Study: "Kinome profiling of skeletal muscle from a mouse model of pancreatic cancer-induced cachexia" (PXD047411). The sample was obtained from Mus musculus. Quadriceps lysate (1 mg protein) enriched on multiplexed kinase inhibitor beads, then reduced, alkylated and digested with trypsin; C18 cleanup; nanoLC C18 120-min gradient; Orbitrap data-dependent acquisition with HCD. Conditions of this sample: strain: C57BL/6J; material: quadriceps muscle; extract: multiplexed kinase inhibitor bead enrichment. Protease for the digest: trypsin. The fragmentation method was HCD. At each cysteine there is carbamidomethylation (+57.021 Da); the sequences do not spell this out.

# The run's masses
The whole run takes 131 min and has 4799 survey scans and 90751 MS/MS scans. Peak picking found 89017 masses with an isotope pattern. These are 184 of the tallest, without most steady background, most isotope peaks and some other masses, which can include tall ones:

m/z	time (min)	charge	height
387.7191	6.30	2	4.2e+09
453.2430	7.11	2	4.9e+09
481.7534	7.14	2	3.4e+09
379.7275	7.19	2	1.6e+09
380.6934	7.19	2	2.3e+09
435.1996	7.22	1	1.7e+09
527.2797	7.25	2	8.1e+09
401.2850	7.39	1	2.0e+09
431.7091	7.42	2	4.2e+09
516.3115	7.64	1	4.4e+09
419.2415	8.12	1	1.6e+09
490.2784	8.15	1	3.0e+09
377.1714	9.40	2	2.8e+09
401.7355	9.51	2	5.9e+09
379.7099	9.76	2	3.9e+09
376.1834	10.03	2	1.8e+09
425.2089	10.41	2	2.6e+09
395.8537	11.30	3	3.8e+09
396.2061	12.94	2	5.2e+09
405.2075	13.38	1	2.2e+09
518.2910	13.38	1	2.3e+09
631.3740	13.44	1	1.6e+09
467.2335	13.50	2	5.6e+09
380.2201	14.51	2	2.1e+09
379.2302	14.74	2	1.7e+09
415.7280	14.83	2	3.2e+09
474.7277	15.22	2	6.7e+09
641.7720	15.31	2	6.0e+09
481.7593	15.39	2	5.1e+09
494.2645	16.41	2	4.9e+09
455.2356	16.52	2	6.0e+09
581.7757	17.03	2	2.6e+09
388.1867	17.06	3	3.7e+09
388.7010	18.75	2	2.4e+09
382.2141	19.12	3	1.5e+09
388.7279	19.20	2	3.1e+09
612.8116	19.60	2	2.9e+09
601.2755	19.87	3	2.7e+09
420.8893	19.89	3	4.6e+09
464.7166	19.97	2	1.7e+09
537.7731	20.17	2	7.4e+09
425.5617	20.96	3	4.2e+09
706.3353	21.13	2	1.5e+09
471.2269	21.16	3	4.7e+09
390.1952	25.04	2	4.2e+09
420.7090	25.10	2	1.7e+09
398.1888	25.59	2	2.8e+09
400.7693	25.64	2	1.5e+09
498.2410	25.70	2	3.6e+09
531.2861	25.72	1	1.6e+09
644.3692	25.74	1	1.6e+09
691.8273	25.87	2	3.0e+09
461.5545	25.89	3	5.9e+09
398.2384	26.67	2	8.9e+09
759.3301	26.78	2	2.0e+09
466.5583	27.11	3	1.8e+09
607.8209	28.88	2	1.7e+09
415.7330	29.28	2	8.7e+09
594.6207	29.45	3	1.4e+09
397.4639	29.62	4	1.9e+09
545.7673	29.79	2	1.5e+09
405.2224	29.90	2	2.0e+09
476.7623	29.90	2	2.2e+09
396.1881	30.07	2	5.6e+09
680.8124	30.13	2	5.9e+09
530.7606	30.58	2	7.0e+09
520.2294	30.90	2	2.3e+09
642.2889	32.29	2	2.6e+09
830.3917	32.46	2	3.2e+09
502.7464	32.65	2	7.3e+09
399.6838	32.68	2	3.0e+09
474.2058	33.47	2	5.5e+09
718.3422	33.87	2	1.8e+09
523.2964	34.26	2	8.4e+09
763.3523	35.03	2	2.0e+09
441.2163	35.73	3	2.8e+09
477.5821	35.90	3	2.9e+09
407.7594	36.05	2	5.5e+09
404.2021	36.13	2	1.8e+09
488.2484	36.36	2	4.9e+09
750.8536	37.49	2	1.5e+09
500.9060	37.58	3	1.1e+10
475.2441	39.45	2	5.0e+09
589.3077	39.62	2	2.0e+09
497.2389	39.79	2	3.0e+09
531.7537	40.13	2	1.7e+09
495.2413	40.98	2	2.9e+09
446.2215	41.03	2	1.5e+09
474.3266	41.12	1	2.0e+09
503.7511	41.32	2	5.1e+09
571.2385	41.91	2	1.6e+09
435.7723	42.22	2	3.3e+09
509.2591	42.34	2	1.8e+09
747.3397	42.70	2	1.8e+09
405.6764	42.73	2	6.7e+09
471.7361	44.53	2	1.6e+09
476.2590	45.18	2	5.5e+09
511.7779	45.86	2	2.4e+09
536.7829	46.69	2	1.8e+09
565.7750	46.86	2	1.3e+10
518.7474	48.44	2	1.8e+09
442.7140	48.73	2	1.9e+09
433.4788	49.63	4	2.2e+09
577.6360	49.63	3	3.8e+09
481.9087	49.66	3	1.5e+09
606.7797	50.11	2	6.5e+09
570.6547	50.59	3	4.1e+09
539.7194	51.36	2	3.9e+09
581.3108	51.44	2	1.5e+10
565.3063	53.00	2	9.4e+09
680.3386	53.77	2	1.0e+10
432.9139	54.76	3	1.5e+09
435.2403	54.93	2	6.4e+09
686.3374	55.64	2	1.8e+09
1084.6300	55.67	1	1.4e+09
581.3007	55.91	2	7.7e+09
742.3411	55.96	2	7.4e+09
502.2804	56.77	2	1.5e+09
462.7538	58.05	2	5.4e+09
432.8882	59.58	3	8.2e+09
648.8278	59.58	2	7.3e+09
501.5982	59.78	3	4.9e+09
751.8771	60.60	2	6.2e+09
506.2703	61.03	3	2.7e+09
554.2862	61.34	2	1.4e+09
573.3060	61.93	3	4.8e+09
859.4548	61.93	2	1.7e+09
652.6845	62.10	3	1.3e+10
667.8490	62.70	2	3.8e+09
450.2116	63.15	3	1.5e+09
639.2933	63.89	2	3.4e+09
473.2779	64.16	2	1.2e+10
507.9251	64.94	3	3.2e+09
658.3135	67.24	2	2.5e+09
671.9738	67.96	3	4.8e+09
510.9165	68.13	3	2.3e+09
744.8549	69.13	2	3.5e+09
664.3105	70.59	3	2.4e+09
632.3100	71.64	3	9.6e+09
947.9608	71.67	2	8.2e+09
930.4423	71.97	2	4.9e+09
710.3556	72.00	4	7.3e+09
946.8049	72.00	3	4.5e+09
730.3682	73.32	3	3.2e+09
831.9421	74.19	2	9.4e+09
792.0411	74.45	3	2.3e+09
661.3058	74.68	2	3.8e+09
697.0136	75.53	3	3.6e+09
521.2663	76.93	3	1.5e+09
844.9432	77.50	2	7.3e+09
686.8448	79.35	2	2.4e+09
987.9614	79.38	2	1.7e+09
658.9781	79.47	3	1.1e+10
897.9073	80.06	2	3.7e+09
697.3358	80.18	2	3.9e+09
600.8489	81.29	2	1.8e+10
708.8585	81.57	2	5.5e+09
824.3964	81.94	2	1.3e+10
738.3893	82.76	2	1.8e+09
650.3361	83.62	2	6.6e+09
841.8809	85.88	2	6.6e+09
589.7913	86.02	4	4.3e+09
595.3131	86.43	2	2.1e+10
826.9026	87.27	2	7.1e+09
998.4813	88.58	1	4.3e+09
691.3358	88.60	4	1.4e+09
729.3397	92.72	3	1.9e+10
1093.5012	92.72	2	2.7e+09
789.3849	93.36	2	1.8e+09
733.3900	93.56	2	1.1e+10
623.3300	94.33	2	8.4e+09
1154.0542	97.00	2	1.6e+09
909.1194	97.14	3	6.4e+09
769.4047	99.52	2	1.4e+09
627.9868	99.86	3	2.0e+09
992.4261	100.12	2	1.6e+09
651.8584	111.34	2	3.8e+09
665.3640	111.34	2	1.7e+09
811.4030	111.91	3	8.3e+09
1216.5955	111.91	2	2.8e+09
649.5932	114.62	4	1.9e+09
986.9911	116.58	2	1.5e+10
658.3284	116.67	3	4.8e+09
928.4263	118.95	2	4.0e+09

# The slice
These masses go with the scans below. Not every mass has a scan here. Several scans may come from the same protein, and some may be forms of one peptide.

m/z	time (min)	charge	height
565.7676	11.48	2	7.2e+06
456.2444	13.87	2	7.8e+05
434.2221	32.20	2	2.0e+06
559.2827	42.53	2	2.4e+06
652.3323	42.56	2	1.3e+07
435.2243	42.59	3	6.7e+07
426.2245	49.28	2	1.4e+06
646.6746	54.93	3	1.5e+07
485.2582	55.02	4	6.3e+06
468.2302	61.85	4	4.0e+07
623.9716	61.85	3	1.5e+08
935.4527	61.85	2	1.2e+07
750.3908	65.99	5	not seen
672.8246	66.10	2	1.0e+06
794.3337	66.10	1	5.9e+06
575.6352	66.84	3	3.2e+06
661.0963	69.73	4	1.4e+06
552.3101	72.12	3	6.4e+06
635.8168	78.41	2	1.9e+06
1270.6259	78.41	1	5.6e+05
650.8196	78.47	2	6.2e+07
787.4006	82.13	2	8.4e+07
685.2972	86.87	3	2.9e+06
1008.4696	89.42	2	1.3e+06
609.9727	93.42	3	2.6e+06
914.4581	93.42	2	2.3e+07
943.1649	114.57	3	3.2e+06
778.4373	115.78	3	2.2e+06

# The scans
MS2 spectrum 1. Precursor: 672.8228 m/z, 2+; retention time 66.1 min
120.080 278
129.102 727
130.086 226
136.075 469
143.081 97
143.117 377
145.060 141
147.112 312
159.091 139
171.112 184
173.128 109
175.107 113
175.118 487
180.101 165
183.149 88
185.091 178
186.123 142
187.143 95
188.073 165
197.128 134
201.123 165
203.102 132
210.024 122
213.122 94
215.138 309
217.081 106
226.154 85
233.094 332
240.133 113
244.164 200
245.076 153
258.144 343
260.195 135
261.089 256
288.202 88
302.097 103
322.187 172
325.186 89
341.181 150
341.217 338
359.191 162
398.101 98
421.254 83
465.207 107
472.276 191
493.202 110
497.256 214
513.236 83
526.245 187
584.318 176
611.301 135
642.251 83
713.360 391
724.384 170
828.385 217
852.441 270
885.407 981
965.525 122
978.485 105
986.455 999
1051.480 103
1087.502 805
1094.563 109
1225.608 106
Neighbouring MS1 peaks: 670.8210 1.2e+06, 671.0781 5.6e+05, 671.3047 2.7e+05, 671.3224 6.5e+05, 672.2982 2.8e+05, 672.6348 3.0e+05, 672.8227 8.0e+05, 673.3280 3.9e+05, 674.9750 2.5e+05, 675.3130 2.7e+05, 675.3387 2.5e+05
Identified fragments: 175.118 [y(1)+ +R], 322.187 [y(2)+ +F], 421.254 [y(3)+ +V], 584.318 [y(4)+ +Y], 713.360 [y(5)+ +E], 828.385 [y(6)+ +D], 885.407 [y(7)+ +G], 986.455 [y(8)+ +T], 1087.502 [y(9)+ +T], 145.060 [b(2)+ +SG], 258.144 [b(3)+ +L], 359.191 [b(4)+ +T], 240.133 [b(3)-H2O+], 341.181 [b(4)-H2O+], 143.117 [int(GL-CO)], 171.112 [int(GL)], 175.107 [int(TT-CO)], 185.091 [int(TT-H2O)], 187.143 [int(LT-CO)], 197.128 [int(LT-H2O)], 203.102 [int(TT)], 215.138 [int(LT)], 217.081 [int(DE-CO)], 245.076 [int(DE)], 302.097 [int(GDE)], 120.080 [F immonium], 136.075 [Y immonium]
Leading candidate: SGLTTGDEYVFR
How sure: 0.99
Protein: Titin (Ttn, A2ASS6)

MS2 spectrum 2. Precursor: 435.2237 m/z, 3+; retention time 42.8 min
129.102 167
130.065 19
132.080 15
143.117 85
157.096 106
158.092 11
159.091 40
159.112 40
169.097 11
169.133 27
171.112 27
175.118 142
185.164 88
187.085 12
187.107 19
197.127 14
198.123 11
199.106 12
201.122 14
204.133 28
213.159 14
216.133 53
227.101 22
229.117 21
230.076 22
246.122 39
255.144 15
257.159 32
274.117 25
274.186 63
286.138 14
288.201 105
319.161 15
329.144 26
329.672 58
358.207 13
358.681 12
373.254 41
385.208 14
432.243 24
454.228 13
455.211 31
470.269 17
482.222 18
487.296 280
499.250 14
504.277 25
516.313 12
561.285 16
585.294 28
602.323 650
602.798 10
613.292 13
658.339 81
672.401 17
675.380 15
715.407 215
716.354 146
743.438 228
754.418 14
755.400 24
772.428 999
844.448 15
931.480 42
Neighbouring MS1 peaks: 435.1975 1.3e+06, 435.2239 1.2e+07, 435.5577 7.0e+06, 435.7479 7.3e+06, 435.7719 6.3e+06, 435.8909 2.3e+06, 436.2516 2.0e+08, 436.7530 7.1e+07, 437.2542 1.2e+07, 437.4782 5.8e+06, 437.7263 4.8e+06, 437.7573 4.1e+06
Identified fragments: 175.118 [y(1)+ +R], 288.201 [y(2)+ +L], 504.277 [y(4)+ +TD], 716.354 [y(6)+ +PD], 358.681 [y(6)++], 844.448 [y(7)+ +K], 931.480 [y(8)+ +S], 602.798 [y(10)++ +SW], 187.107 [b(2)+ +VS], 158.092 [y(1)-NH3+], 169.097 [b(2)-H2O+], 159.112 [a(2)+], 159.091 [W immonium]
Leading candidate: VSWSKPDTDLR
How sure: 0.90
Protein: Titin (Ttn, A2ASS6)

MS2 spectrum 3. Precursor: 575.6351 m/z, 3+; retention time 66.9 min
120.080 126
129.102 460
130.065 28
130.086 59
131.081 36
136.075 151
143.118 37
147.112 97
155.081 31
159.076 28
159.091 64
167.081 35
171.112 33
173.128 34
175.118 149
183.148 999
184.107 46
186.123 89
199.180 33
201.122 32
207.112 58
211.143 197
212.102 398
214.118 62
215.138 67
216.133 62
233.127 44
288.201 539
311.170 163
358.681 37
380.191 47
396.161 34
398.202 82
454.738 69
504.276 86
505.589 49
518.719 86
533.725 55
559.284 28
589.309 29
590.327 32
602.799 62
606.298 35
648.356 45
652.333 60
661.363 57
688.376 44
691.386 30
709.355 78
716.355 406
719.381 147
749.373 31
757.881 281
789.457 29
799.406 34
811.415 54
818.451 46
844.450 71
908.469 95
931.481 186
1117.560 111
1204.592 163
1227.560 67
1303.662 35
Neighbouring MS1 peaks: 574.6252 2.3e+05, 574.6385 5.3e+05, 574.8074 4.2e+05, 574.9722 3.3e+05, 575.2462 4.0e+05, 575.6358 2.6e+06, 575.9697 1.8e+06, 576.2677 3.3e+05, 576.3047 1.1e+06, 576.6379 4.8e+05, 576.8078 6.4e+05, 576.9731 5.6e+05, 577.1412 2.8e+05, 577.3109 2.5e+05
Against scan 2, this peptide measures about 421.23 Da heavier. Shared peaks include scan 2's y(1)+, y(2)+, y(4)+, y(6)+, y(6)++, y(7)+, y(8)+ and y(10)++.
Identified fragments: 175.118 [y(1)+ +R], 288.201 [y(2)+ +L], 504.276 [y(4)+ +TD], 716.355 [y(6)+ +PD], 358.681 [y(6)++], 844.450 [y(7)+ +K], 931.481 [y(8)+ +S], 1117.560 [y(9)+ +W], 559.284 [y(9)++], 1204.592 [y(10)+ +S], 602.799 [y(10)++], 1303.662 [y(11)+ +V], 652.333 [y(11)++], 709.355 [y(12)++ +N], 757.881 [y(13)++ +P], 505.589 [y(13)+++], 211.143 [b(2)+ +PI], 749.373 [y(13)-NH3++], 590.327 [b(6)-H2O+], 183.148 [a(2)+], 184.107 [int(PN-CO)], 186.123 [int(NV-CO)], 212.102 [int(PN)], 214.118 [int(NV)], 216.133 [int(SK)], 311.170 [int(PNV)], 398.202 [int(PNVS)], 159.091 [W immonium]
Leading candidate: PIPNVSWSKPDTDLR
How sure: 0.99
Protein: Titin (Ttn, A2ASS6)

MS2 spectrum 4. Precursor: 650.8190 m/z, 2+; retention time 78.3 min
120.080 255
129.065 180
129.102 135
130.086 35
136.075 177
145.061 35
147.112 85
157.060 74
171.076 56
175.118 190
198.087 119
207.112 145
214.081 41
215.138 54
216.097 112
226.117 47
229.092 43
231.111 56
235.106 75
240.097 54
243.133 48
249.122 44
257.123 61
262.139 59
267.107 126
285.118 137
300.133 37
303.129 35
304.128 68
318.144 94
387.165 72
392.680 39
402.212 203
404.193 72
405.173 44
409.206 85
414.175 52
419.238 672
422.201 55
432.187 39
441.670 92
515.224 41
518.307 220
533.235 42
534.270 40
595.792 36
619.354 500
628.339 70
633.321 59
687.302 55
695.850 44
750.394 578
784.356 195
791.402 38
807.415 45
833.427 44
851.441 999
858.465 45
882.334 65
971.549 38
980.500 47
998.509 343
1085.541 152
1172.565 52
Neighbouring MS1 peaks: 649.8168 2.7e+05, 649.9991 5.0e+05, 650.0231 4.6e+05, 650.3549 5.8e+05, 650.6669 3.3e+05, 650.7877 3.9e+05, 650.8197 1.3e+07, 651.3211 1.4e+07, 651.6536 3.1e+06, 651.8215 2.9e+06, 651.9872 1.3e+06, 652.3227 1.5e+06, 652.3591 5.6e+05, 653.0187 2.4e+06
Identified fragments: 175.118 [y(1)+ +R], 419.238 [y(3)+ +PF], 518.307 [y(4)+ +V], 619.354 [y(5)+ +T], 750.394 [y(6)+ +M], 851.441 [y(7)+ +T], 998.509 [y(8)+ +F], 1085.541 [y(9)+ +S], 1172.565 [y(10)+ +S], 129.065 [b(2)+ +AG], 216.097 [b(3)+ +S], 303.129 [b(4)+ +S], 402.212 [y(3)-NH3+], 833.427 [y(7)-H2O+], 980.500 [y(8)-H2O+], 534.270 [y(9)-H2O++], 198.087 [b(3)-H2O+], 285.118 [b(4)-H2O+], 432.187 [b(5)-H2O+], 533.235 [b(6)-H2O+], 145.061 [int(GS)], 207.112 [int(SF-CO)], 231.111 [int(FT-H2O)], 235.106 [int(SF)], 249.122 [int(FT)], 120.080 [F immonium]
Leading candidate: AGSSFTMTVPFR
How sure: 0.99
Protein: Titin (Ttn, A2ASS6)

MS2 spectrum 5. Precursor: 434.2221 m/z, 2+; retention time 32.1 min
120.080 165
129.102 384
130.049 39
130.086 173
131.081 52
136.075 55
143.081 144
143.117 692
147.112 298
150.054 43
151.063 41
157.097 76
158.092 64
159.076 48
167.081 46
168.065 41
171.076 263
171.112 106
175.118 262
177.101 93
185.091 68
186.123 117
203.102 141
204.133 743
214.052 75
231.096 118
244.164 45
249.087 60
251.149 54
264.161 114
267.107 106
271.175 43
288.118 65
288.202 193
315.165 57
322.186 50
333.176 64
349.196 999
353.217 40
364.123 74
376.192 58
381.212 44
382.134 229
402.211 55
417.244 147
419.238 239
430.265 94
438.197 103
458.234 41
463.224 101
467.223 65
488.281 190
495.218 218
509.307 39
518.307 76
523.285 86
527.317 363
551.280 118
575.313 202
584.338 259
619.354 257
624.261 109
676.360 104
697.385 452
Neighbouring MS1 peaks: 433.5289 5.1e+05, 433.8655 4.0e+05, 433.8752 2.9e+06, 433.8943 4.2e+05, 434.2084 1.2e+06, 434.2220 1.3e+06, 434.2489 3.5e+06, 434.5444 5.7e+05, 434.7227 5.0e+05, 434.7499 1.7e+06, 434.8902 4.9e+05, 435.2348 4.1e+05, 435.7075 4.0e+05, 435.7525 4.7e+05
Against scan 4, the neutral mass is about 433.19 Da lighter. The peaks in common include that scan's y(1)+, y(3)+, y(4)+ and y(5)+.
Identified fragments: 175.118 [y(1)+ +R], 322.186 [y(2)+ +F], 419.238 [y(3)+ +P], 518.307 [y(4)+ +V], 619.354 [y(5)+ +T], 249.087 [b(2)+ +TM[Oxidation]], 158.092 [y(1)-NH3+], 402.211 [y(3)-NH3+], 185.091 [b(2)-CH4SO+], 120.080 [F immonium]
Leading candidate: TM[Oxidation]TVPFR
How sure: 0.85
Protein: Titin (Ttn, A2ASS6)

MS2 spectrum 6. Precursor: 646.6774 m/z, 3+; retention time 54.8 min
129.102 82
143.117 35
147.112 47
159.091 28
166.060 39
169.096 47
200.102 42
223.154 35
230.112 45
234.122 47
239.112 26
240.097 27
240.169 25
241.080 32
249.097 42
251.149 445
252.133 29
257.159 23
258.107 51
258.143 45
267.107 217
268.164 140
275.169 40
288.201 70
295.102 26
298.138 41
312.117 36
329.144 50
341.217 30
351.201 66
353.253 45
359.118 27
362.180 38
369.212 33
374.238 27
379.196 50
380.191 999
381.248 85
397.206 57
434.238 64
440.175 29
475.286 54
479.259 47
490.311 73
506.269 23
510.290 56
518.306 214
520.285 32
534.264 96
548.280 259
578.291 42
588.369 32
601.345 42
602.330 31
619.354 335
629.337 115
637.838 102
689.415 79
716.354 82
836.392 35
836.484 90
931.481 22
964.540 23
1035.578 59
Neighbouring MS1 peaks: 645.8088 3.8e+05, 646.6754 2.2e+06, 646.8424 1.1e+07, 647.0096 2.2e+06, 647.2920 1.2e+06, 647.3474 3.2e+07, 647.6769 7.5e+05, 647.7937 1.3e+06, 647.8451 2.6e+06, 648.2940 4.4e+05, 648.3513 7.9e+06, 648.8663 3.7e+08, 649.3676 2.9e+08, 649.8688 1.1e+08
Relative to scan 3, this peptide measures about 213.13 Da heavier. The peaks in common include that scan's y(2)+, y(6)+ and y(8)+.
Identified fragments: 288.201 [y(2)+ +LR], 716.354 [y(6)+], 931.481 [y(8)+ +SK], 159.091 [W immonium]
Leading candidate: GRPIPNVSWSKPDTDLR
How sure: 0.60
Protein: Titin (Ttn, A2ASS6), if the peptide is right
Further peaks fit a co-eluting peptide: QEAQFTLTVQK/2 at m/z 646.84, with 147.112 [y(1)+], 258.107 [b(2)+], 275.169 [y(2)+], 329.144 [b(3)+], 374.238 [y(3)+], 475.286 [y(4)+], 588.369 [y(5)+], 689.415 [y(6)+], 836.484 [y(7)+], 964.540 [y(8)+], 1035.578 [y(9)+]

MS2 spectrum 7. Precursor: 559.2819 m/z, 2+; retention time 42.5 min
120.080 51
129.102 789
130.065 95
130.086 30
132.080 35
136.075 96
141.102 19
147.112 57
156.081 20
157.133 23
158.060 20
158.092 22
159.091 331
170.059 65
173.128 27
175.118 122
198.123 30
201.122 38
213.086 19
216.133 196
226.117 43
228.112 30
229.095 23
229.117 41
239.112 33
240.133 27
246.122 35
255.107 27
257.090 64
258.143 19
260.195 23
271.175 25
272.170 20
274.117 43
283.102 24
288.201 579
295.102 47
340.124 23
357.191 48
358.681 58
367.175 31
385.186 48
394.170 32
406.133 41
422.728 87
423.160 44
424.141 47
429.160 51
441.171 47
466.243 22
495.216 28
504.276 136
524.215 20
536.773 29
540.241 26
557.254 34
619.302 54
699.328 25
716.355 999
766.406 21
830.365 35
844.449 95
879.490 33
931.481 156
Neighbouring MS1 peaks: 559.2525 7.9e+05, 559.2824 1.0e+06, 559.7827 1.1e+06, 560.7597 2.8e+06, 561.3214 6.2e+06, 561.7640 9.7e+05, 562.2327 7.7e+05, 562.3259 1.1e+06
Against scan 2, this peptide measures about 186.10 Da lighter. The peaks in common include scan 2's y(1)+, y(2)+, y(4)+, y(6)+, y(6)++, y(7)+ and y(8)+.
Identified fragments: 175.118 [y(1)+ +R], 288.201 [y(2)+ +L], 504.276 [y(4)+ +TD], 619.302 [y(5)+ +D], 716.355 [y(6)+ +P], 358.681 [y(6)++], 844.449 [y(7)+ +K], 422.728 [y(7)++], 931.481 [y(8)+ +S], 466.243 [y(8)++], 274.117 [b(2)+ +WS], 830.365 [b(7)+], 158.092 [y(1)-NH3+], 271.175 [y(2)-NH3+], 699.328 [y(6)-NH3+], 385.186 [b(3)-NH3+], 246.122 [a(2)+], 198.123 [int(SK-H2O)], 201.122 [int(DL-CO)], 213.086 [int(PD)], 216.133 [int(SK)], 229.117 [int(DL)], 429.160 [int(PDTD)], 159.091 [W immonium]
Leading candidate: WSKPDTDLR
How sure: 0.99
Protein: Titin (Ttn, A2ASS6)

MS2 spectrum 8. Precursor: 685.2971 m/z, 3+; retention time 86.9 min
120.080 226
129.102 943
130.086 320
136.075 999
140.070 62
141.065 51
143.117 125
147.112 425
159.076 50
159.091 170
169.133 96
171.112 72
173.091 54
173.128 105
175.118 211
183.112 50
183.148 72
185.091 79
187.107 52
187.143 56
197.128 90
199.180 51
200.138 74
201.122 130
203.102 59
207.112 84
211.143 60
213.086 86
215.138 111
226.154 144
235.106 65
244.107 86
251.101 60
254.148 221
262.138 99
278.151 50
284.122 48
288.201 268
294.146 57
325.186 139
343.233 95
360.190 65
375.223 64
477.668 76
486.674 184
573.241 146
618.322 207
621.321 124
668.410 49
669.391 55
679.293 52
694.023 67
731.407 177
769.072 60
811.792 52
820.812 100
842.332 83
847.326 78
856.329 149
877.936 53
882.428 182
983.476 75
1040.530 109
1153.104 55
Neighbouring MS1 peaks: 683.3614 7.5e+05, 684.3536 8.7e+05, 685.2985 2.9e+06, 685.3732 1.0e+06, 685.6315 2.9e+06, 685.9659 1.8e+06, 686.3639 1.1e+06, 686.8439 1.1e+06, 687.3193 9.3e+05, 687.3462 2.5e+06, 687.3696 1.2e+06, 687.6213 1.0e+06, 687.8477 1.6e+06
Identified fragments: 147.112 [y(1)+ +K], 343.233 [y(3)+ +PV], 129.102 [y(1)-H2O+], 130.086 [y(1)-NH3+], 213.086 [b(2)-H2O+], 284.122 [b(3)-H2O+], 203.102 [a(2)+], 679.293 [precursor-H2O+++], 159.091 [W immonium]
Leading candidate: ETAMLSWDVPENDGGAPVK with a calcium ion in place of two protons (+37.947 Da); the site is not settled
How sure: 0.40
Protein: Titin (Ttn, A2ASS6), if the peptide is right

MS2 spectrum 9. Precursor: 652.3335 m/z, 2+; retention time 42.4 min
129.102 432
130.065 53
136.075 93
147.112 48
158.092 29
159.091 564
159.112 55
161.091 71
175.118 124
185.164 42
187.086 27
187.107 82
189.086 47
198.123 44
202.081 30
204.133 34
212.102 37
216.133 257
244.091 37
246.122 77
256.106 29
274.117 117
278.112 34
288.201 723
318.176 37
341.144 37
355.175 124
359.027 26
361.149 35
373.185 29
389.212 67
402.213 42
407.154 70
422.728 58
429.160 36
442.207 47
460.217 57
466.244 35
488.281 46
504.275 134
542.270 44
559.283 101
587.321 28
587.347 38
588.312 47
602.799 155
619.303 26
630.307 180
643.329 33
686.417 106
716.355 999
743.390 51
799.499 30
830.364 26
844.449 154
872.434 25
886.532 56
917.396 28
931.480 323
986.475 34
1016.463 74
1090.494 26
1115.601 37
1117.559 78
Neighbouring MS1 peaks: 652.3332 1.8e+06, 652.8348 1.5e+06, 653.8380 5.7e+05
The same neutral mass as scan 2, in a different charge state and at about the same time. Recurring here: that scan's b(2)+, y(1)+, y(2)+, y(4)+, y(6)+, y(7)+, y(8)+ and y(10)++.
Identified fragments: 175.118 [y(1)+ +R], 288.201 [y(2)+ +L], 504.275 [y(4)+ +TD], 619.303 [y(5)+ +D], 716.355 [y(6)+ +P], 844.449 [y(7)+ +K], 422.728 [y(7)++], 931.480 [y(8)+ +S], 466.244 [y(8)++], 1117.559 [y(9)+ +W], 559.283 [y(9)++], 602.799 [y(10)++ +S], 187.107 [b(2)+ +VS], 373.185 [b(3)+ +W], 460.217 [b(4)+ +S], 588.312 [b(5)+ +K], 1016.463 [b(9)+], 158.092 [y(1)-NH3+], 355.175 [b(3)-H2O+], 442.207 [b(4)-H2O+], 159.112 [a(2)+], 643.329 [precursor-H2O++], 198.123 [int(SK-H2O)], 216.133 [int(SK)], 246.122 [int(SW-CO)], 256.106 [int(SW-H2O)], 274.117 [int(SW)], 361.149 [int(SWS)], 402.213 [int(WSK)], 429.160 [int(PDTD)], 159.091 [W immonium]
Leading candidate: VSWSKPDTDLR
How sure: 0.99
Protein: Titin (Ttn, A2ASS6)

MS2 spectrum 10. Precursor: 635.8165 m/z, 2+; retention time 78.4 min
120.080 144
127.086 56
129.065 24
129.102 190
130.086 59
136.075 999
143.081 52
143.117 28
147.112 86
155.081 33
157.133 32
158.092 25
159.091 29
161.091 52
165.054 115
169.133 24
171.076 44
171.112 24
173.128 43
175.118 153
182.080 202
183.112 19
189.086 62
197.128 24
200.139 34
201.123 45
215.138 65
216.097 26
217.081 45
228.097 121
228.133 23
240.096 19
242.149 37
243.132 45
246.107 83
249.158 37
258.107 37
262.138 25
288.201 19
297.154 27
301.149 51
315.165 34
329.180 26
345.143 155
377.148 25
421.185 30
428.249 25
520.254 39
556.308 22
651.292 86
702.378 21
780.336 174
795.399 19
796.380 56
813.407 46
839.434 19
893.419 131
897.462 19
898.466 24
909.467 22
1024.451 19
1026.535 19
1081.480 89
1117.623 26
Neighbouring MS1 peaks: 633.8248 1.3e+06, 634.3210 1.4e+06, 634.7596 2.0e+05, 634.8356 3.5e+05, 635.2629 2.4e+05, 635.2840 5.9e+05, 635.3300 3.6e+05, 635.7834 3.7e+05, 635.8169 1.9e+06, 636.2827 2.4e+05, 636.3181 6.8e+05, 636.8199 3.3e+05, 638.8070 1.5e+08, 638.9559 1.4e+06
Identified fragments: 182.080 [y(1)+ +Y], 345.143 [y(2)+ +Y], 201.123 [b(2)+ +VT], 315.165 [b(3)+ +N], 428.249 [b(4)+ +L], 556.308 [b(5)+ +Q], 813.407 [b(8)+ +EGA], 183.112 [b(2)-H2O+], 297.154 [b(3)-H2O+], 795.399 [b(8)-H2O+], 796.380 [b(8)-NH3+], 909.467 [b(9)-NH3+], 173.128 [a(2)+], 240.096 [int(EGA-H2O)], 242.149 [int(GAI)], 258.107 [int(EGA)], 329.180 [int(TNL)], 136.075 [Y immonium]
Leading candidate: VTNLQEGAIYY
How sure: 0.99
Protein: Titin (Ttn, A2ASS6)

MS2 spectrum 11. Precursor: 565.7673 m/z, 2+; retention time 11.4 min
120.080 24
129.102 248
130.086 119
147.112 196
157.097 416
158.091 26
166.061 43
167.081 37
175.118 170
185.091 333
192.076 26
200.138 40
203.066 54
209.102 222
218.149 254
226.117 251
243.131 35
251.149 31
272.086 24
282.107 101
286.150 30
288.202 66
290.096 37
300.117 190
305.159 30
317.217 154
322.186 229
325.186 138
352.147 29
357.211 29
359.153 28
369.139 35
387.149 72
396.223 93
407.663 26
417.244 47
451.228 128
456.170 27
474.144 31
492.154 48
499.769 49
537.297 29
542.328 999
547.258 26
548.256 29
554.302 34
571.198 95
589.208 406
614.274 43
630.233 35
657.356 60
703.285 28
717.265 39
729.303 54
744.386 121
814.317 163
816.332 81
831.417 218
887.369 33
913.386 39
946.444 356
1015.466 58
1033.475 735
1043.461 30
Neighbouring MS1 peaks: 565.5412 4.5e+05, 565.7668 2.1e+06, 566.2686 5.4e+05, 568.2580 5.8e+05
Identified fragments: 147.112 [y(1)+ +K], 218.149 [y(2)+ +A], 317.217 [y(3)+ +V], 542.328 [y(5)+ +PQ], 657.356 [y(6)+ +D], 744.386 [y(7)+ +S], 831.417 [y(8)+ +S], 946.444 [y(9)+ +D], 1033.475 [y(10)+ +S], 185.091 [b(2)+ +PS], 300.117 [b(3)+ +D], 387.149 [b(4)+ +S], 589.208 [b(6)+ +SD], 814.317 [b(8)+ +PQ], 913.386 [b(9)+ +V], 129.102 [y(1)-H2O+], 130.086 [y(1)-NH3+], 200.138 [y(2)-H2O+], 1015.466 [y(10)-H2O+], 167.081 [b(2)-H2O+], 282.107 [b(3)-H2O+], 369.139 [b(4)-H2O+], 456.170 [b(5)-H2O+], 571.198 [b(6)-H2O+], 157.097 [a(2)+], 359.153 [a(4)+], 203.066 [int(SD)], 226.117 [int(PQ)], 272.086 [int(SDS-H2O)], 290.096 [int(SDS)], 325.186 [int(PQV)], 396.223 [int(PQVA)]
Leading candidate: PSDSSDPQVAK
How sure: 0.99
Protein: Titin (Ttn, A2ASS6)

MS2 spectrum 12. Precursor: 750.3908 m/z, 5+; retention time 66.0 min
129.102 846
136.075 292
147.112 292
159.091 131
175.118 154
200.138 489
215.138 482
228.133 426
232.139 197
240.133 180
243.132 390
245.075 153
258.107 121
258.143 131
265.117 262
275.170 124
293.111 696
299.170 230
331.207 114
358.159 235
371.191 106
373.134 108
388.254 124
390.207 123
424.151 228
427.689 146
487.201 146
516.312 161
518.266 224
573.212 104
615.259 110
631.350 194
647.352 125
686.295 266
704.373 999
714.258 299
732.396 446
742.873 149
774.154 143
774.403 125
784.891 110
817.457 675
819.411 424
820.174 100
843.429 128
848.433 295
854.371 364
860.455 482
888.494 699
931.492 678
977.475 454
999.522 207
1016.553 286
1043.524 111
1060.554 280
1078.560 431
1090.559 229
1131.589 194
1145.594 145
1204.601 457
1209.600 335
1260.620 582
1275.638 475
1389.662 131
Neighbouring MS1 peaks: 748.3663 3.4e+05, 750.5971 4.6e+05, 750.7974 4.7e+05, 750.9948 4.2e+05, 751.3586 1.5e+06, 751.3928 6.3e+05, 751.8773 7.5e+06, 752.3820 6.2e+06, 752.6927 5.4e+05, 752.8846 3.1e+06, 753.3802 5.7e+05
Identified fragments: 175.118 [y(1)+ +R], 854.371 [y(8)+], 427.689 [y(8)++], 784.891 [y(14)++], 843.429 [y(24)+++], 1060.554 [y(30)+++], 215.138 [b(2)+ +IT], 159.091 [W immonium]
Leading candidate: ITEKPSPPEKLGVTSVSKDSVSLSWLKPEHDGGSR
How sure: 0.60
Protein: Titin (Ttn, A2ASS6), if the peptide is right

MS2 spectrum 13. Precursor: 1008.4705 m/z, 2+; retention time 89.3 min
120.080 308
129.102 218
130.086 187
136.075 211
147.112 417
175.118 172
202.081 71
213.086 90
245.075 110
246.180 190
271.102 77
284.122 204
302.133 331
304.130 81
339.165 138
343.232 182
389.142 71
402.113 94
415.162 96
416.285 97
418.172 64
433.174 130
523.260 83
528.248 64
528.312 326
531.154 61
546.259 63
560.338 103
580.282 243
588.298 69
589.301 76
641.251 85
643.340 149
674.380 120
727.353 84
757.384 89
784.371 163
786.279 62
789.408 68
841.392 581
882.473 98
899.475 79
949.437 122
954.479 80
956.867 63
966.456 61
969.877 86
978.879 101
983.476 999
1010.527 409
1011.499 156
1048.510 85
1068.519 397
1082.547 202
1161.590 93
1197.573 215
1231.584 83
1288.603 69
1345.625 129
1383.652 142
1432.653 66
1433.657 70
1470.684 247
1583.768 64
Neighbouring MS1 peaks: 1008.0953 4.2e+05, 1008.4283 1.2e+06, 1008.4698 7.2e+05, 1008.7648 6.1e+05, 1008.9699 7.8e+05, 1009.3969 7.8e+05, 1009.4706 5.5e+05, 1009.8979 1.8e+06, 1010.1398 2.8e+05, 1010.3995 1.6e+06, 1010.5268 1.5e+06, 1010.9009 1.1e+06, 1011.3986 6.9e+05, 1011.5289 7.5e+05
Identified fragments: 147.112 [y(1)+ +K], 246.180 [y(2)+ +V], 343.232 [y(3)+ +P], 528.312 [y(6)+ +GGA], 643.340 [y(7)+ +D], 757.384 [y(8)+ +N], 983.476 [y(10)+ +PE], 1082.547 [y(11)+ +V], 1197.573 [y(12)+ +D], 1383.652 [y(13)+ +W], 1470.684 [y(14)+ +S], 1583.768 [y(15)+ +L], 302.133 [b(3)+ +ETA], 433.174 [b(4)+ +M], 546.259 [b(5)+ +L], 129.102 [y(1)-H2O+], 130.086 [y(1)-NH3+], 966.456 [y(10)-NH3+], 213.086 [b(2)-H2O+], 284.122 [b(3)-H2O+], 415.162 [b(4)-H2O+], 528.248 [b(5)-H2O+], 304.130 [int(TAM)], 389.142 [int(SWD)]
Leading candidate: ETAMLSWDVPENDGGAPVK
How sure: 0.99
Protein: Titin (Ttn, A2ASS6)

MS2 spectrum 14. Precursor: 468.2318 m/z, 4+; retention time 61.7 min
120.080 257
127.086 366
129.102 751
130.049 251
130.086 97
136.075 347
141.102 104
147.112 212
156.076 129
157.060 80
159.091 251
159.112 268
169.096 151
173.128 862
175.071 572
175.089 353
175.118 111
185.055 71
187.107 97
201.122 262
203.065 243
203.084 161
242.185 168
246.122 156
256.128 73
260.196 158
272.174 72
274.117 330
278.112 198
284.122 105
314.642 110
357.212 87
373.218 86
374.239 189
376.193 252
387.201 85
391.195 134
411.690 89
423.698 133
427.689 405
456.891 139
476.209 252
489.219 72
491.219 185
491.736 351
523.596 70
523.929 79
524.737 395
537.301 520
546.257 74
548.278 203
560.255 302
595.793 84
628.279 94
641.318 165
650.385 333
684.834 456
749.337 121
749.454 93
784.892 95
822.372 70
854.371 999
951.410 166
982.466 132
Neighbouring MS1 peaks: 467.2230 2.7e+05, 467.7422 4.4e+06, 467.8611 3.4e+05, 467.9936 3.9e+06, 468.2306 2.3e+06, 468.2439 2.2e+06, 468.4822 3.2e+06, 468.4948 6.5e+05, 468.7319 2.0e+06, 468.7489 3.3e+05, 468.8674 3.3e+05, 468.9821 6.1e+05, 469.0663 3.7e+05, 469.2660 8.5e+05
Identified fragments: 175.118 [y(1)+ +R], 376.193 [y(4)+ +GGS], 491.219 [y(5)+ +D], 628.279 [y(6)+ +H], 314.642 [y(6)++], 854.371 [y(8)+ +PE], 427.689 [y(8)++], 982.466 [y(9)+ +K], 491.736 [y(9)++], 548.278 [y(10)++ +L], 641.318 [y(11)++ +W], 684.834 [y(12)++ +S], 456.891 [y(12)+++], 784.892 [y(14)++ +SL], 523.596 [y(14)+++], 203.065 [b(2)+ +DS], 185.055 [b(2)-H2O+], 284.122 [b(3)-H2O+], 175.071 [a(2)+], 387.201 [int(LSW)], 159.091 [W immonium], 523.929 [y(14)+++ isotope]
Leading candidate: DSVSLSWLKPEHDGGSR
How sure: 0.99
Protein: Titin (Ttn, A2ASS6)

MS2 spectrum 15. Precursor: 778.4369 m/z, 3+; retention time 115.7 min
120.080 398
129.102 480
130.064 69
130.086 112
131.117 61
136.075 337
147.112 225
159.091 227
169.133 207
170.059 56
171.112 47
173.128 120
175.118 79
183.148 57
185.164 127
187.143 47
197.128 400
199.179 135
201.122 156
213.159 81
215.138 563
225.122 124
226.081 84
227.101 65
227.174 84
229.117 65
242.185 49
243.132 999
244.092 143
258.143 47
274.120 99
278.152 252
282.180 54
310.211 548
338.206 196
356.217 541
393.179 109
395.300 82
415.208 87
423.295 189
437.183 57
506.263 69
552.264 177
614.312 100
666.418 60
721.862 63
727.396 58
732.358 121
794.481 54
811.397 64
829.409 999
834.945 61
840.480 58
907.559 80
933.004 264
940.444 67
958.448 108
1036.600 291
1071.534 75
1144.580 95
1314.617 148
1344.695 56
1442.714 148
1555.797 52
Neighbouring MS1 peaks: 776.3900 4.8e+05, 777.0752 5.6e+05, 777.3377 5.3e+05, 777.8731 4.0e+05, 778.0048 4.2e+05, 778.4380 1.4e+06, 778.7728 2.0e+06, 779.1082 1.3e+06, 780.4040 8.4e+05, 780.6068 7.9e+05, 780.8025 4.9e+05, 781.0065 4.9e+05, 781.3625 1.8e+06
Identified fragments: 147.112 [y(1)+ +K], 278.152 [y(2)+ +M], 393.179 [y(3)+ +D], 506.263 [y(4)+ +I], 732.358 [y(6)+ +PE], 829.409 [y(7)+ +P], 415.208 [y(7)++], 958.448 [y(8)+ +E], 1071.534 [y(9)+ +L], 1314.617 [y(11)+ +DQ], 1442.714 [y(12)+ +K], 721.862 [y(12)++], 1555.797 [y(13)+ +I], 834.945 [y(14)++ +L], 933.004 [y(16)++ +PV], 243.132 [b(2)+ +EL], 356.217 [b(3)+ +L], 129.102 [y(1)-H2O+], 130.086 [y(1)-NH3+], 811.397 [y(7)-H2O+], 940.444 [y(8)-H2O+], 225.122 [b(2)-H2O+], 338.206 [b(3)-H2O+], 215.138 [a(2)+], 169.133 [int(PV-CO)], 185.164 [int(VL-CO)], 197.128 [int(PV)], 199.179 [int(LL-CO)], 201.122 [int(ID-CO)], 213.159 [int(VL)], 227.101 [int(EP)], 227.174 [int(LL)], 229.117 [int(ID)], 242.185 [int(IK)], 244.092 [int(DQ)], 310.211 [int(LPV)], 423.295 [int(LLPV)], 552.264 [int(PPEID)], 666.418 [int(PVLIKD)]
Leading candidate: ELLLPVLIKDQLEPPEIDMK
How sure: 0.99
Protein: Titin (Ttn, A2ASS6)

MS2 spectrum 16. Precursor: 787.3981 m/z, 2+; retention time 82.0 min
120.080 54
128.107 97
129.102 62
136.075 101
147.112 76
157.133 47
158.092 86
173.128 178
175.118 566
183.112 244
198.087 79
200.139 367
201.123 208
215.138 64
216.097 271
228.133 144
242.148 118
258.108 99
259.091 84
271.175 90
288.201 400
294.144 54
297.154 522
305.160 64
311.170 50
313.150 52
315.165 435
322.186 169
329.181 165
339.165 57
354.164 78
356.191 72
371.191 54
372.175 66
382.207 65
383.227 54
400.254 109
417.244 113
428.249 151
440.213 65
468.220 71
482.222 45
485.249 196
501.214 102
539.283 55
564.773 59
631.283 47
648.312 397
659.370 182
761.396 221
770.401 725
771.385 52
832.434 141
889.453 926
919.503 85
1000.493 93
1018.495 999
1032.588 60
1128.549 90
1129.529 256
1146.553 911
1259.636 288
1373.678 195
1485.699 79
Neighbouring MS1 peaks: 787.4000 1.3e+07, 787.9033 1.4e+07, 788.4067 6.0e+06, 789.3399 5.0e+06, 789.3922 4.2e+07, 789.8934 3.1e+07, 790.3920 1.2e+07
Relative to scan 10, this peptide measures about 303.16 Da heavier. Shared peaks include that scan's b(2)+, b(3)+ and b(4)+. Shifted by that mass: scan 10's y(1)+ to 485.249 (y(3)+ here), y(2)+ to 648.312 (y(4)+ here).
Identified fragments: 175.118 [y(1)+ +R], 322.186 [y(2)+ +F], 485.249 [y(3)+ +Y], 648.312 [y(4)+ +Y], 761.396 [y(5)+ +I], 832.434 [y(6)+ +A], 889.453 [y(7)+ +G], 1018.495 [y(8)+ +E], 1146.553 [y(9)+ +Q], 1259.636 [y(10)+ +L], 1373.678 [y(11)+ +N], 201.123 [b(2)+ +VT], 315.165 [b(3)+ +N], 428.249 [b(4)+ +L], 158.092 [y(1)-NH3+], 305.160 [y(2)-NH3+], 468.220 [y(3)-NH3+], 631.283 [y(4)-NH3+], 1000.493 [y(8)-H2O+], 1128.549 [y(9)-H2O+], 1129.529 [y(9)-NH3+], 564.773 [y(9)-H2O++], 183.112 [b(2)-H2O+], 297.154 [b(3)-H2O+], 539.283 [b(5)-NH3+], 173.128 [a(2)+], 400.254 [a(4)+], 198.087 [int(TN-H2O)], 200.139 [int(NL-CO)], 216.097 [int(TN)], 228.133 [int(NL)], 242.148 [int(LQ)], 258.108 [int(QE)], 311.170 [int(TNL-H2O)], 329.181 [int(TNL)], 356.191 [int(NLQ)], 371.191 [int(LQE)], 440.213 [int(IYY)], 120.080 [F immonium], 136.075 [Y immonium]
Leading candidate: VTNLQEGAIYYFR
How sure: 0.99
Protein: Titin (Ttn, A2ASS6)

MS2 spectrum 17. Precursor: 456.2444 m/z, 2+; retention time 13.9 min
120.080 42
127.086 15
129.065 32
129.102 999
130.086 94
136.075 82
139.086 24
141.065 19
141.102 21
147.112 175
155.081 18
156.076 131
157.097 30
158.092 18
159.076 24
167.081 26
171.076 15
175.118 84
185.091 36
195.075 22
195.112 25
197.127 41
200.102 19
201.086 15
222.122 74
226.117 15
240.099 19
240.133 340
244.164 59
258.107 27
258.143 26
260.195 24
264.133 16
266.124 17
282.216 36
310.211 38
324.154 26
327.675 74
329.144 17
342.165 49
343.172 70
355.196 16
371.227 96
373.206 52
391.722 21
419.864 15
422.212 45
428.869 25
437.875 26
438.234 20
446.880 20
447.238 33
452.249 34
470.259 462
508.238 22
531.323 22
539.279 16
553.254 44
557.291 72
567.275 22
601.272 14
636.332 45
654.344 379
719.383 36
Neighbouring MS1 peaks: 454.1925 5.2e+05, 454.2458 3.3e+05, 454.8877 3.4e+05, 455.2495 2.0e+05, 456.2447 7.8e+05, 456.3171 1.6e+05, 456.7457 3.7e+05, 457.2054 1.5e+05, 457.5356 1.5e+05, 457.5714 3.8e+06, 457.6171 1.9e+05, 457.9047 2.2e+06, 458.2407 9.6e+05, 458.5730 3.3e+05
Identified fragments: 147.112 [y(1)+ +K], 373.206 [y(3)+ +PE], 470.259 [y(4)+ +P], 557.291 [y(5)+ +S], 654.344 [y(6)+ +P], 327.675 [y(6)++], 391.722 [y(7)++ +K], 258.143 [b(2)+ +EK], 355.196 [b(3)+ +P], 539.279 [b(5)+ +SP], 636.332 [b(6)+ +P], 129.102 [y(1)-H2O+], 130.086 [y(1)-NH3+], 452.249 [y(4)-H2O+], 240.133 [b(2)-H2O+], 447.238 [precursor-H2O++], 157.097 [int(PS-CO)], 167.081 [int(PS-H2O)], 185.091 [int(PS)], 195.112 [int(PP)], 324.154 [int(PPE)], 508.238 [int(PSPPE)]
Leading candidate: EKPSPPEK
How sure: 0.99
Protein: Titin (Ttn, A2ASS6)

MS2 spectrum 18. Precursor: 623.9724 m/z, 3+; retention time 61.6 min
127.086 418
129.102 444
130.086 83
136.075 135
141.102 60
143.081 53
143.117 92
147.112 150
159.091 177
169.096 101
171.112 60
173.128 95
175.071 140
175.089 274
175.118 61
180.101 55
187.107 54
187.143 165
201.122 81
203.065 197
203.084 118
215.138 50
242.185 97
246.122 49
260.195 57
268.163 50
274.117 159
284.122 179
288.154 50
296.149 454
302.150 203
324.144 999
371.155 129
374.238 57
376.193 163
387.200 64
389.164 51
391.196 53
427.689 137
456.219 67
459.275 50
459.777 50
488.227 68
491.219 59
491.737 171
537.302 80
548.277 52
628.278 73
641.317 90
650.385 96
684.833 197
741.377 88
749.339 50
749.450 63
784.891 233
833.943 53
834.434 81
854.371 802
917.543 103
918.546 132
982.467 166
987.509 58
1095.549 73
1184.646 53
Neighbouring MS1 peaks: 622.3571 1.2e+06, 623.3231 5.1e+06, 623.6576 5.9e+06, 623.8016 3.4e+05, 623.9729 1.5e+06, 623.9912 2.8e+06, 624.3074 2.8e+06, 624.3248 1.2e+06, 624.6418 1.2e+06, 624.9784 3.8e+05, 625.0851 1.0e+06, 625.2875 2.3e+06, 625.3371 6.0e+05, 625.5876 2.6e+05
The same neutral mass as scan 14, at another charge and at about the same time. Recurring here: that scan's y(8)+, y(8)++, y(9)+, y(9)++, y(10)++, y(11)++, y(12)++ and y(14)++.
Identified fragments: 175.118 [y(1)+ +R], 376.193 [y(4)+ +GGS], 491.219 [y(5)+ +D], 628.278 [y(6)+ +H], 854.371 [y(8)+ +PE], 427.689 [y(8)++], 982.467 [y(9)+ +K], 491.737 [y(9)++], 1095.549 [y(10)+ +L], 548.277 [y(10)++], 641.317 [y(11)++ +W], 684.833 [y(12)++ +S], 741.377 [y(13)++ +L], 784.891 [y(14)++ +S], 203.065 [b(2)+ +DS], 389.164 [b(4)+ +VS], 284.122 [b(3)-H2O+], 371.155 [b(4)-H2O+], 175.071 [a(2)+], 288.154 [int(SLS)], 387.200 [int(LSW)], 159.091 [W immonium]
Leading candidate: DSVSLSWLKPEHDGGSR
How sure: 0.99
Protein: Titin (Ttn, A2ASS6)

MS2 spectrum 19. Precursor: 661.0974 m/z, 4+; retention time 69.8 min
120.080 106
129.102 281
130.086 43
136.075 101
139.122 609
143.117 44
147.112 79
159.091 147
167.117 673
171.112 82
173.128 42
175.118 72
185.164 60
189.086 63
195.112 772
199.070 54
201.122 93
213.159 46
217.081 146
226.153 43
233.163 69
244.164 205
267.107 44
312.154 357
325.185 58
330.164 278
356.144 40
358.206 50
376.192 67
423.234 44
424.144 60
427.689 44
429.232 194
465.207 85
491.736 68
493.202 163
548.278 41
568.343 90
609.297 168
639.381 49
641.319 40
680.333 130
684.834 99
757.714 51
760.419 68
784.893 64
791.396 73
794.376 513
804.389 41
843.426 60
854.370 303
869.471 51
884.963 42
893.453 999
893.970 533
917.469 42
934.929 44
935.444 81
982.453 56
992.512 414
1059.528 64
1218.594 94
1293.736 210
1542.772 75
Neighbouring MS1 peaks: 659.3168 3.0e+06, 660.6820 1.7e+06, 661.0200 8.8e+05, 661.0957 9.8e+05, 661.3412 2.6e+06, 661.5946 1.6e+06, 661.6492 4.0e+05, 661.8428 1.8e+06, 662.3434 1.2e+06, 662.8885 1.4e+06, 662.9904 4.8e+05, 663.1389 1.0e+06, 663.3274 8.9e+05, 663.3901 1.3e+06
Against scan 14, this peptide measures about 771.46 Da heavier. The peaks in common include that scan's y(4)+, y(8)+, y(8)++, y(9)++, y(10)++, y(11)++, y(12)++ and y(14)++.
Identified fragments: 175.118 [y(1)+ +R], 376.192 [y(4)+ +GGS], 854.370 [y(8)+], 427.689 [y(8)++], 491.736 [y(9)++ +K], 548.278 [y(10)++ +L], 641.319 [y(11)++ +W], 684.834 [y(12)++ +S], 784.893 [y(14)++ +SL], 757.714 [y(21)+++], 791.396 [y(22)+++ +T], 843.426 [y(24)+++ +GV], 171.112 [b(2)+ +LG], 869.471 [b(9)-H2O+], 143.117 [a(2)+], 159.091 [W immonium]
Leading candidate: LGVTSVSKDSVSLSWLKPEHDGGSR
How sure: 0.90
Protein: Titin (Ttn, A2ASS6)
Further peaks fit a co-eluting peptide: DTIVVNAGETFR/2 at m/z 661.34, with 217.081 [b(2)+], 330.164 [b(3)+], 423.234 [y(3)+], 429.232 [b(4)+], 609.297 [y(5)+], 680.333 [y(6)+], 794.376 [y(7)+], 992.512 [y(9)+]

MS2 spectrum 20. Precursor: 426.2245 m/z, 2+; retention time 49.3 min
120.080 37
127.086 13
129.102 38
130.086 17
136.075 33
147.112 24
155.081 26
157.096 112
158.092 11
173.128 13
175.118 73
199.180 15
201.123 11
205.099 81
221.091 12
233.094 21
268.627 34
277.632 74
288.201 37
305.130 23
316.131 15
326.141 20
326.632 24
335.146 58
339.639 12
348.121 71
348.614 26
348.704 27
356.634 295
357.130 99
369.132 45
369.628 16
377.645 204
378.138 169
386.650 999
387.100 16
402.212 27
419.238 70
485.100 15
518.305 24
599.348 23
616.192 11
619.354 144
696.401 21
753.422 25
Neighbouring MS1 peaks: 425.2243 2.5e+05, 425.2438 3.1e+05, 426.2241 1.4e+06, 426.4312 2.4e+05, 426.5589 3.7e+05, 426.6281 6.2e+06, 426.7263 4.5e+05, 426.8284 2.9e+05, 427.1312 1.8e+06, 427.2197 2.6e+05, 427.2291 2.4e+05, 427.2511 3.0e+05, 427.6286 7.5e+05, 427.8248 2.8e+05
Relative to scan 5, the neutral mass is about 16.00 Da lighter. Recurring here: that scan's y(1)+, y(3)+, y(4)+ and y(5)+. Shifted by that mass: that scan's b(2)+ to 233.094.
Identified fragments: 175.118 [y(1)+ +R], 419.238 [y(3)+ +PF], 518.305 [y(4)+ +V], 619.354 [y(5)+ +T], 233.094 [b(2)+ +TM], 158.092 [y(1)-NH3+], 402.212 [y(3)-NH3+], 316.131 [b(3)-H2O+], 205.099 [a(2)+], 120.080 [F immonium]
Leading candidate: TMTVPFR
How sure: 0.95
Protein: Titin (Ttn, A2ASS6)

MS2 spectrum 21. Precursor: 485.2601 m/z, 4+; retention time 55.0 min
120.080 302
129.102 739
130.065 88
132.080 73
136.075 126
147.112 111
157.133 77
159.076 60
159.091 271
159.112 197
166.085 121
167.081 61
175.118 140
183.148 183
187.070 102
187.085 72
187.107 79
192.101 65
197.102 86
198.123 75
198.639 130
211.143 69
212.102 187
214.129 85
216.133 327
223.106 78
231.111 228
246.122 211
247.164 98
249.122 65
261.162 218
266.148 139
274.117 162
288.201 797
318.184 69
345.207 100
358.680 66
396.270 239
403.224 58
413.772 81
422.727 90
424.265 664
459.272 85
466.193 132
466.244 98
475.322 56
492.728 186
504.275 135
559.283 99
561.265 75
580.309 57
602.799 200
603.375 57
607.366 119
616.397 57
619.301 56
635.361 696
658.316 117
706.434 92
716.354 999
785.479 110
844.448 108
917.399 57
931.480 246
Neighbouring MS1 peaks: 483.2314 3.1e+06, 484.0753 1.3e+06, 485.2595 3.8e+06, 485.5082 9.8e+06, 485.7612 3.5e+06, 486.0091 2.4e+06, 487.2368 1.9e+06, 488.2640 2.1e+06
Compared with scan 3, this peptide measures about 213.13 Da heavier. The peaks in common include that scan's y(2)+, y(4)+, y(6)+, y(6)++, y(7)+, y(8)+, y(9)++ and y(10)++. Shifted by that mass: that scan's b(2)+ to 424.265 (b(4)+ here).
Identified fragments: 175.118 [y(1)+ +R], 288.201 [y(2)+ +L], 403.224 [y(3)+ +D], 504.275 [y(4)+ +T], 619.301 [y(5)+ +D], 716.354 [y(6)+ +P], 358.680 [y(6)++], 844.448 [y(7)+ +K], 422.727 [y(7)++], 931.480 [y(8)+ +S], 466.244 [y(8)++], 559.283 [y(9)++ +W], 602.799 [y(10)++ +S], 214.129 [b(2)+ +GR], 424.265 [b(4)+ +PI], 261.162 [b(5)++ +P], 635.361 [b(6)+ +N], 318.184 [b(6)++], 197.102 [b(2)-NH3+], 396.270 [a(4)+], 607.366 [a(6)+], 159.112 [int(VS-CO)], 183.148 [int(PI-CO)], 187.107 [int(VS)], 198.123 [int(SK-H2O)], 211.143 [int(PI)], 212.102 [int(PN)], 216.133 [int(SK)], 246.122 [int(SW-CO)], 274.117 [int(SW)], 159.091 [W immonium]
Leading candidate: GRPIPNVSWSKPDTDLR
How sure: 0.99
Protein: Titin (Ttn, A2ASS6)

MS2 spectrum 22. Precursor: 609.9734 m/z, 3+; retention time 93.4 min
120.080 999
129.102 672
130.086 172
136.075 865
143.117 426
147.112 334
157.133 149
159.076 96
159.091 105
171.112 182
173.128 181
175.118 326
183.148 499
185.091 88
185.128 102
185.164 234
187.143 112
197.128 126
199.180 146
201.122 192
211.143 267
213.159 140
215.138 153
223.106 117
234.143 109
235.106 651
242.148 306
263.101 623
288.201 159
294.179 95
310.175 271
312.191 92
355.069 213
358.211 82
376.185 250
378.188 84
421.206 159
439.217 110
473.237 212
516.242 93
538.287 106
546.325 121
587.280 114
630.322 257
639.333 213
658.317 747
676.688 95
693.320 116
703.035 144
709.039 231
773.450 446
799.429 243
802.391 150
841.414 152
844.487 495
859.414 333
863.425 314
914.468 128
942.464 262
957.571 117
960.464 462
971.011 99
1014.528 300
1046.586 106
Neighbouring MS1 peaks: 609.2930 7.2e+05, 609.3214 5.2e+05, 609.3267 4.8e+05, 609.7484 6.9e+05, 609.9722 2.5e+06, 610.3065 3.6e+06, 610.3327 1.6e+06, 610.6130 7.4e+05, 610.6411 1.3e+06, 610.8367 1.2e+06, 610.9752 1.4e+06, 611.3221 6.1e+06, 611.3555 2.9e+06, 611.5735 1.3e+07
Identified fragments: 147.112 [y(1)+ +K], 310.175 [y(2)+ +Y], 439.217 [y(3)+ +E], 538.287 [y(4)+ +V], 639.333 [y(5)+ +T], 802.391 [y(6)+ +Y], 859.414 [y(7)+ +G], 960.464 [y(8)+ +T], 211.143 [b(2)+ +PL], 358.211 [b(3)+ +F], 473.237 [b(4)+ +D], 587.280 [b(6)+ +GG], 658.317 [b(7)+ +A], 129.102 [y(1)-H2O+], 130.086 [y(1)-NH3+], 421.206 [y(3)-H2O+], 841.414 [y(7)-H2O+], 183.148 [a(2)+], 630.322 [a(7)+], 159.076 [int(TG)], 173.128 [int(TV-CO)], 187.143 [int(IT-CO)], 197.128 [int(IT-H2O)], 201.122 [int(TV)], 215.138 [int(IT)], 235.106 [int(FD-CO)], 263.101 [int(FD)], 294.179 [int(PIT-H2O)], 312.191 [int(PIT)], 376.185 [int(LFD)], 120.080 [F immonium], 136.075 [Y immonium]
Leading candidate: PLFDGGAPITGYTVEYK
How sure: 0.99
Protein: Titin (Ttn, A2ASS6)

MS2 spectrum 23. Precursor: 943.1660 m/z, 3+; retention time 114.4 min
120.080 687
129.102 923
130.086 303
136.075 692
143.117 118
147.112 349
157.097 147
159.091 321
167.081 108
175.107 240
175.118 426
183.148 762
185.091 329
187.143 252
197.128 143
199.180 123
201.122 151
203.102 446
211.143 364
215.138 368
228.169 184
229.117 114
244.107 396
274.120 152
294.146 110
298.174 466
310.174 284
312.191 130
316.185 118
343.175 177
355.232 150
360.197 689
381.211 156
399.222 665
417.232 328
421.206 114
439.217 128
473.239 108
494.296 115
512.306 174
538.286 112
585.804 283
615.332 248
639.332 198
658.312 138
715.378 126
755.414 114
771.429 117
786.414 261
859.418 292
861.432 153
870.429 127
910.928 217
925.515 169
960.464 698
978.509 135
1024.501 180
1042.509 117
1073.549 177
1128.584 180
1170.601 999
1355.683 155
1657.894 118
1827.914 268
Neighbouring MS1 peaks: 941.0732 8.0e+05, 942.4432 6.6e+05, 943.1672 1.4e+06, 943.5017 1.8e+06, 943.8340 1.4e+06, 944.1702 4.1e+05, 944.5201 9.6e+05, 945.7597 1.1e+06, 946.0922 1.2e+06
Relative to scan 22, the neutral mass is about 999.58 Da heavier. Shared peaks include that scan's y(1)+, y(2)+, y(3)+, y(4)+, y(5)+, y(7)+ and y(8)+. Shifted by that mass: that scan's b(7)+ to 1657.894 (b(16)+ here).
Identified fragments: 147.112 [y(1)+ +K], 310.174 [y(2)+ +Y], 439.217 [y(3)+ +E], 538.286 [y(4)+ +V], 639.332 [y(5)+ +T], 859.418 [y(7)+ +GY], 960.464 [y(8)+ +T], 1073.549 [y(9)+ +I], 1170.601 [y(10)+ +P], 585.804 [y(10)++], 1355.683 [y(13)+ +GGA], 1827.914 [y(17)+], 978.509 [y(18)++ +K], 203.102 [b(2)+ +TT], 316.185 [b(3)+ +I], 417.232 [b(4)+ +T], 1657.894 [b(16)+], 129.102 [y(1)-H2O+], 130.086 [y(1)-NH3+], 421.206 [y(3)-H2O+], 185.091 [b(2)-H2O+], 298.174 [b(3)-H2O+], 399.222 [b(4)-H2O+], 512.306 [b(5)-H2O+], 755.414 [b(7)-H2O+], 925.515 [b(18)-H2O++], 175.107 [a(2)+], 183.148 [int(PL-CO)], 187.143 [int(TI-CO)], 197.128 [int(TI-H2O)], 201.122 [int(TV)], 211.143 [int(PL)], 215.138 [int(TI)], 228.169 [int(VK)], 229.117 [int(VE)], 244.107 [int(GW)], 312.191 [int(PIT)], 343.175 [int(GWV)], 473.239 [int(PLFD)], 120.080 [F immonium], 136.075 [Y immonium], 159.091 [W immonium]
Leading candidate: TTITIGWVKPLFDGGAPITGYTVEYK
How sure: 0.99
Protein: Titin (Ttn, A2ASS6)

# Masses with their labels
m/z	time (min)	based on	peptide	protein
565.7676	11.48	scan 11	PSDSSDPQVAK	Ttn
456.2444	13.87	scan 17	EKPSPPEK	Ttn
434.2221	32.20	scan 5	TM[Oxidation]TVPFR	Ttn
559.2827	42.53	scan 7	WSKPDTDLR	Ttn
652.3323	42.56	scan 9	VSWSKPDTDLR	Ttn
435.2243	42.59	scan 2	VSWSKPDTDLR	Ttn
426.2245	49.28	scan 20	TMTVPFR	Ttn
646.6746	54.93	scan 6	GRPIPNVSWSKPDTDLR (uncertain)	Ttn, if the peptide is right
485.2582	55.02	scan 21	GRPIPNVSWSKPDTDLR	Ttn
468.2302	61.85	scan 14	DSVSLSWLKPEHDGGSR	Ttn
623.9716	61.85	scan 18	DSVSLSWLKPEHDGGSR	Ttn
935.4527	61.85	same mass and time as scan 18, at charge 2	DSVSLSWLKPEHDGGSR	Ttn
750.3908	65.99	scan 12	ITEKPSPPEKLGVTSVSKDSVSLSWLKPEHDGGSR (uncertain)	Ttn, if the peptide is right
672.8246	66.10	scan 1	SGLTTGDEYVFR	Ttn
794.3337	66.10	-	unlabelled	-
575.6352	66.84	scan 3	PIPNVSWSKPDTDLR	Ttn
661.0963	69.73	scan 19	LGVTSVSKDSVSLSWLKPEHDGGSR	Ttn
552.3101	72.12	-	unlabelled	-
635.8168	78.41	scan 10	VTNLQEGAIYY	Ttn
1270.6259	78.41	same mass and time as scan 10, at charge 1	VTNLQEGAIYY	Ttn
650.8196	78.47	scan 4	AGSSFTMTVPFR	Ttn
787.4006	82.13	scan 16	VTNLQEGAIYYFR	Ttn
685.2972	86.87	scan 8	ETAMLSWDVPENDGGAPVK with a calcium ion in place of two protons (+37.947 Da) (unlocalised) (only a guess)	Ttn, if the peptide is right
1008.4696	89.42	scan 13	ETAMLSWDVPENDGGAPVK	Ttn
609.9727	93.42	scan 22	PLFDGGAPITGYTVEYK	Ttn
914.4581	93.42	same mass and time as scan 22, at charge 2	PLFDGGAPITGYTVEYK	Ttn
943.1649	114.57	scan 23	TTITIGWVKPLFDGGAPITGYTVEYK	Ttn
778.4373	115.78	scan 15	ELLLPVLIKDQLEPPEIDMK	Ttn

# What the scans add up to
- Scans 1, 2, 3, 4, 5, 7, 9, 10, 11, 13, 14, 15, 16, 17, 18, 19, 20, 21, 22 and 23: 17 peptides of Titin (Ttn, A2ASS6). These scans cover residues 27887-27912, 27934-27945, 27957-27967, 27989-28017, 28081-28099, 28127-28139, 28162-28194 and 28249-28268 of its 35213 residues. Scans 6, 8 and 12 may belong here too.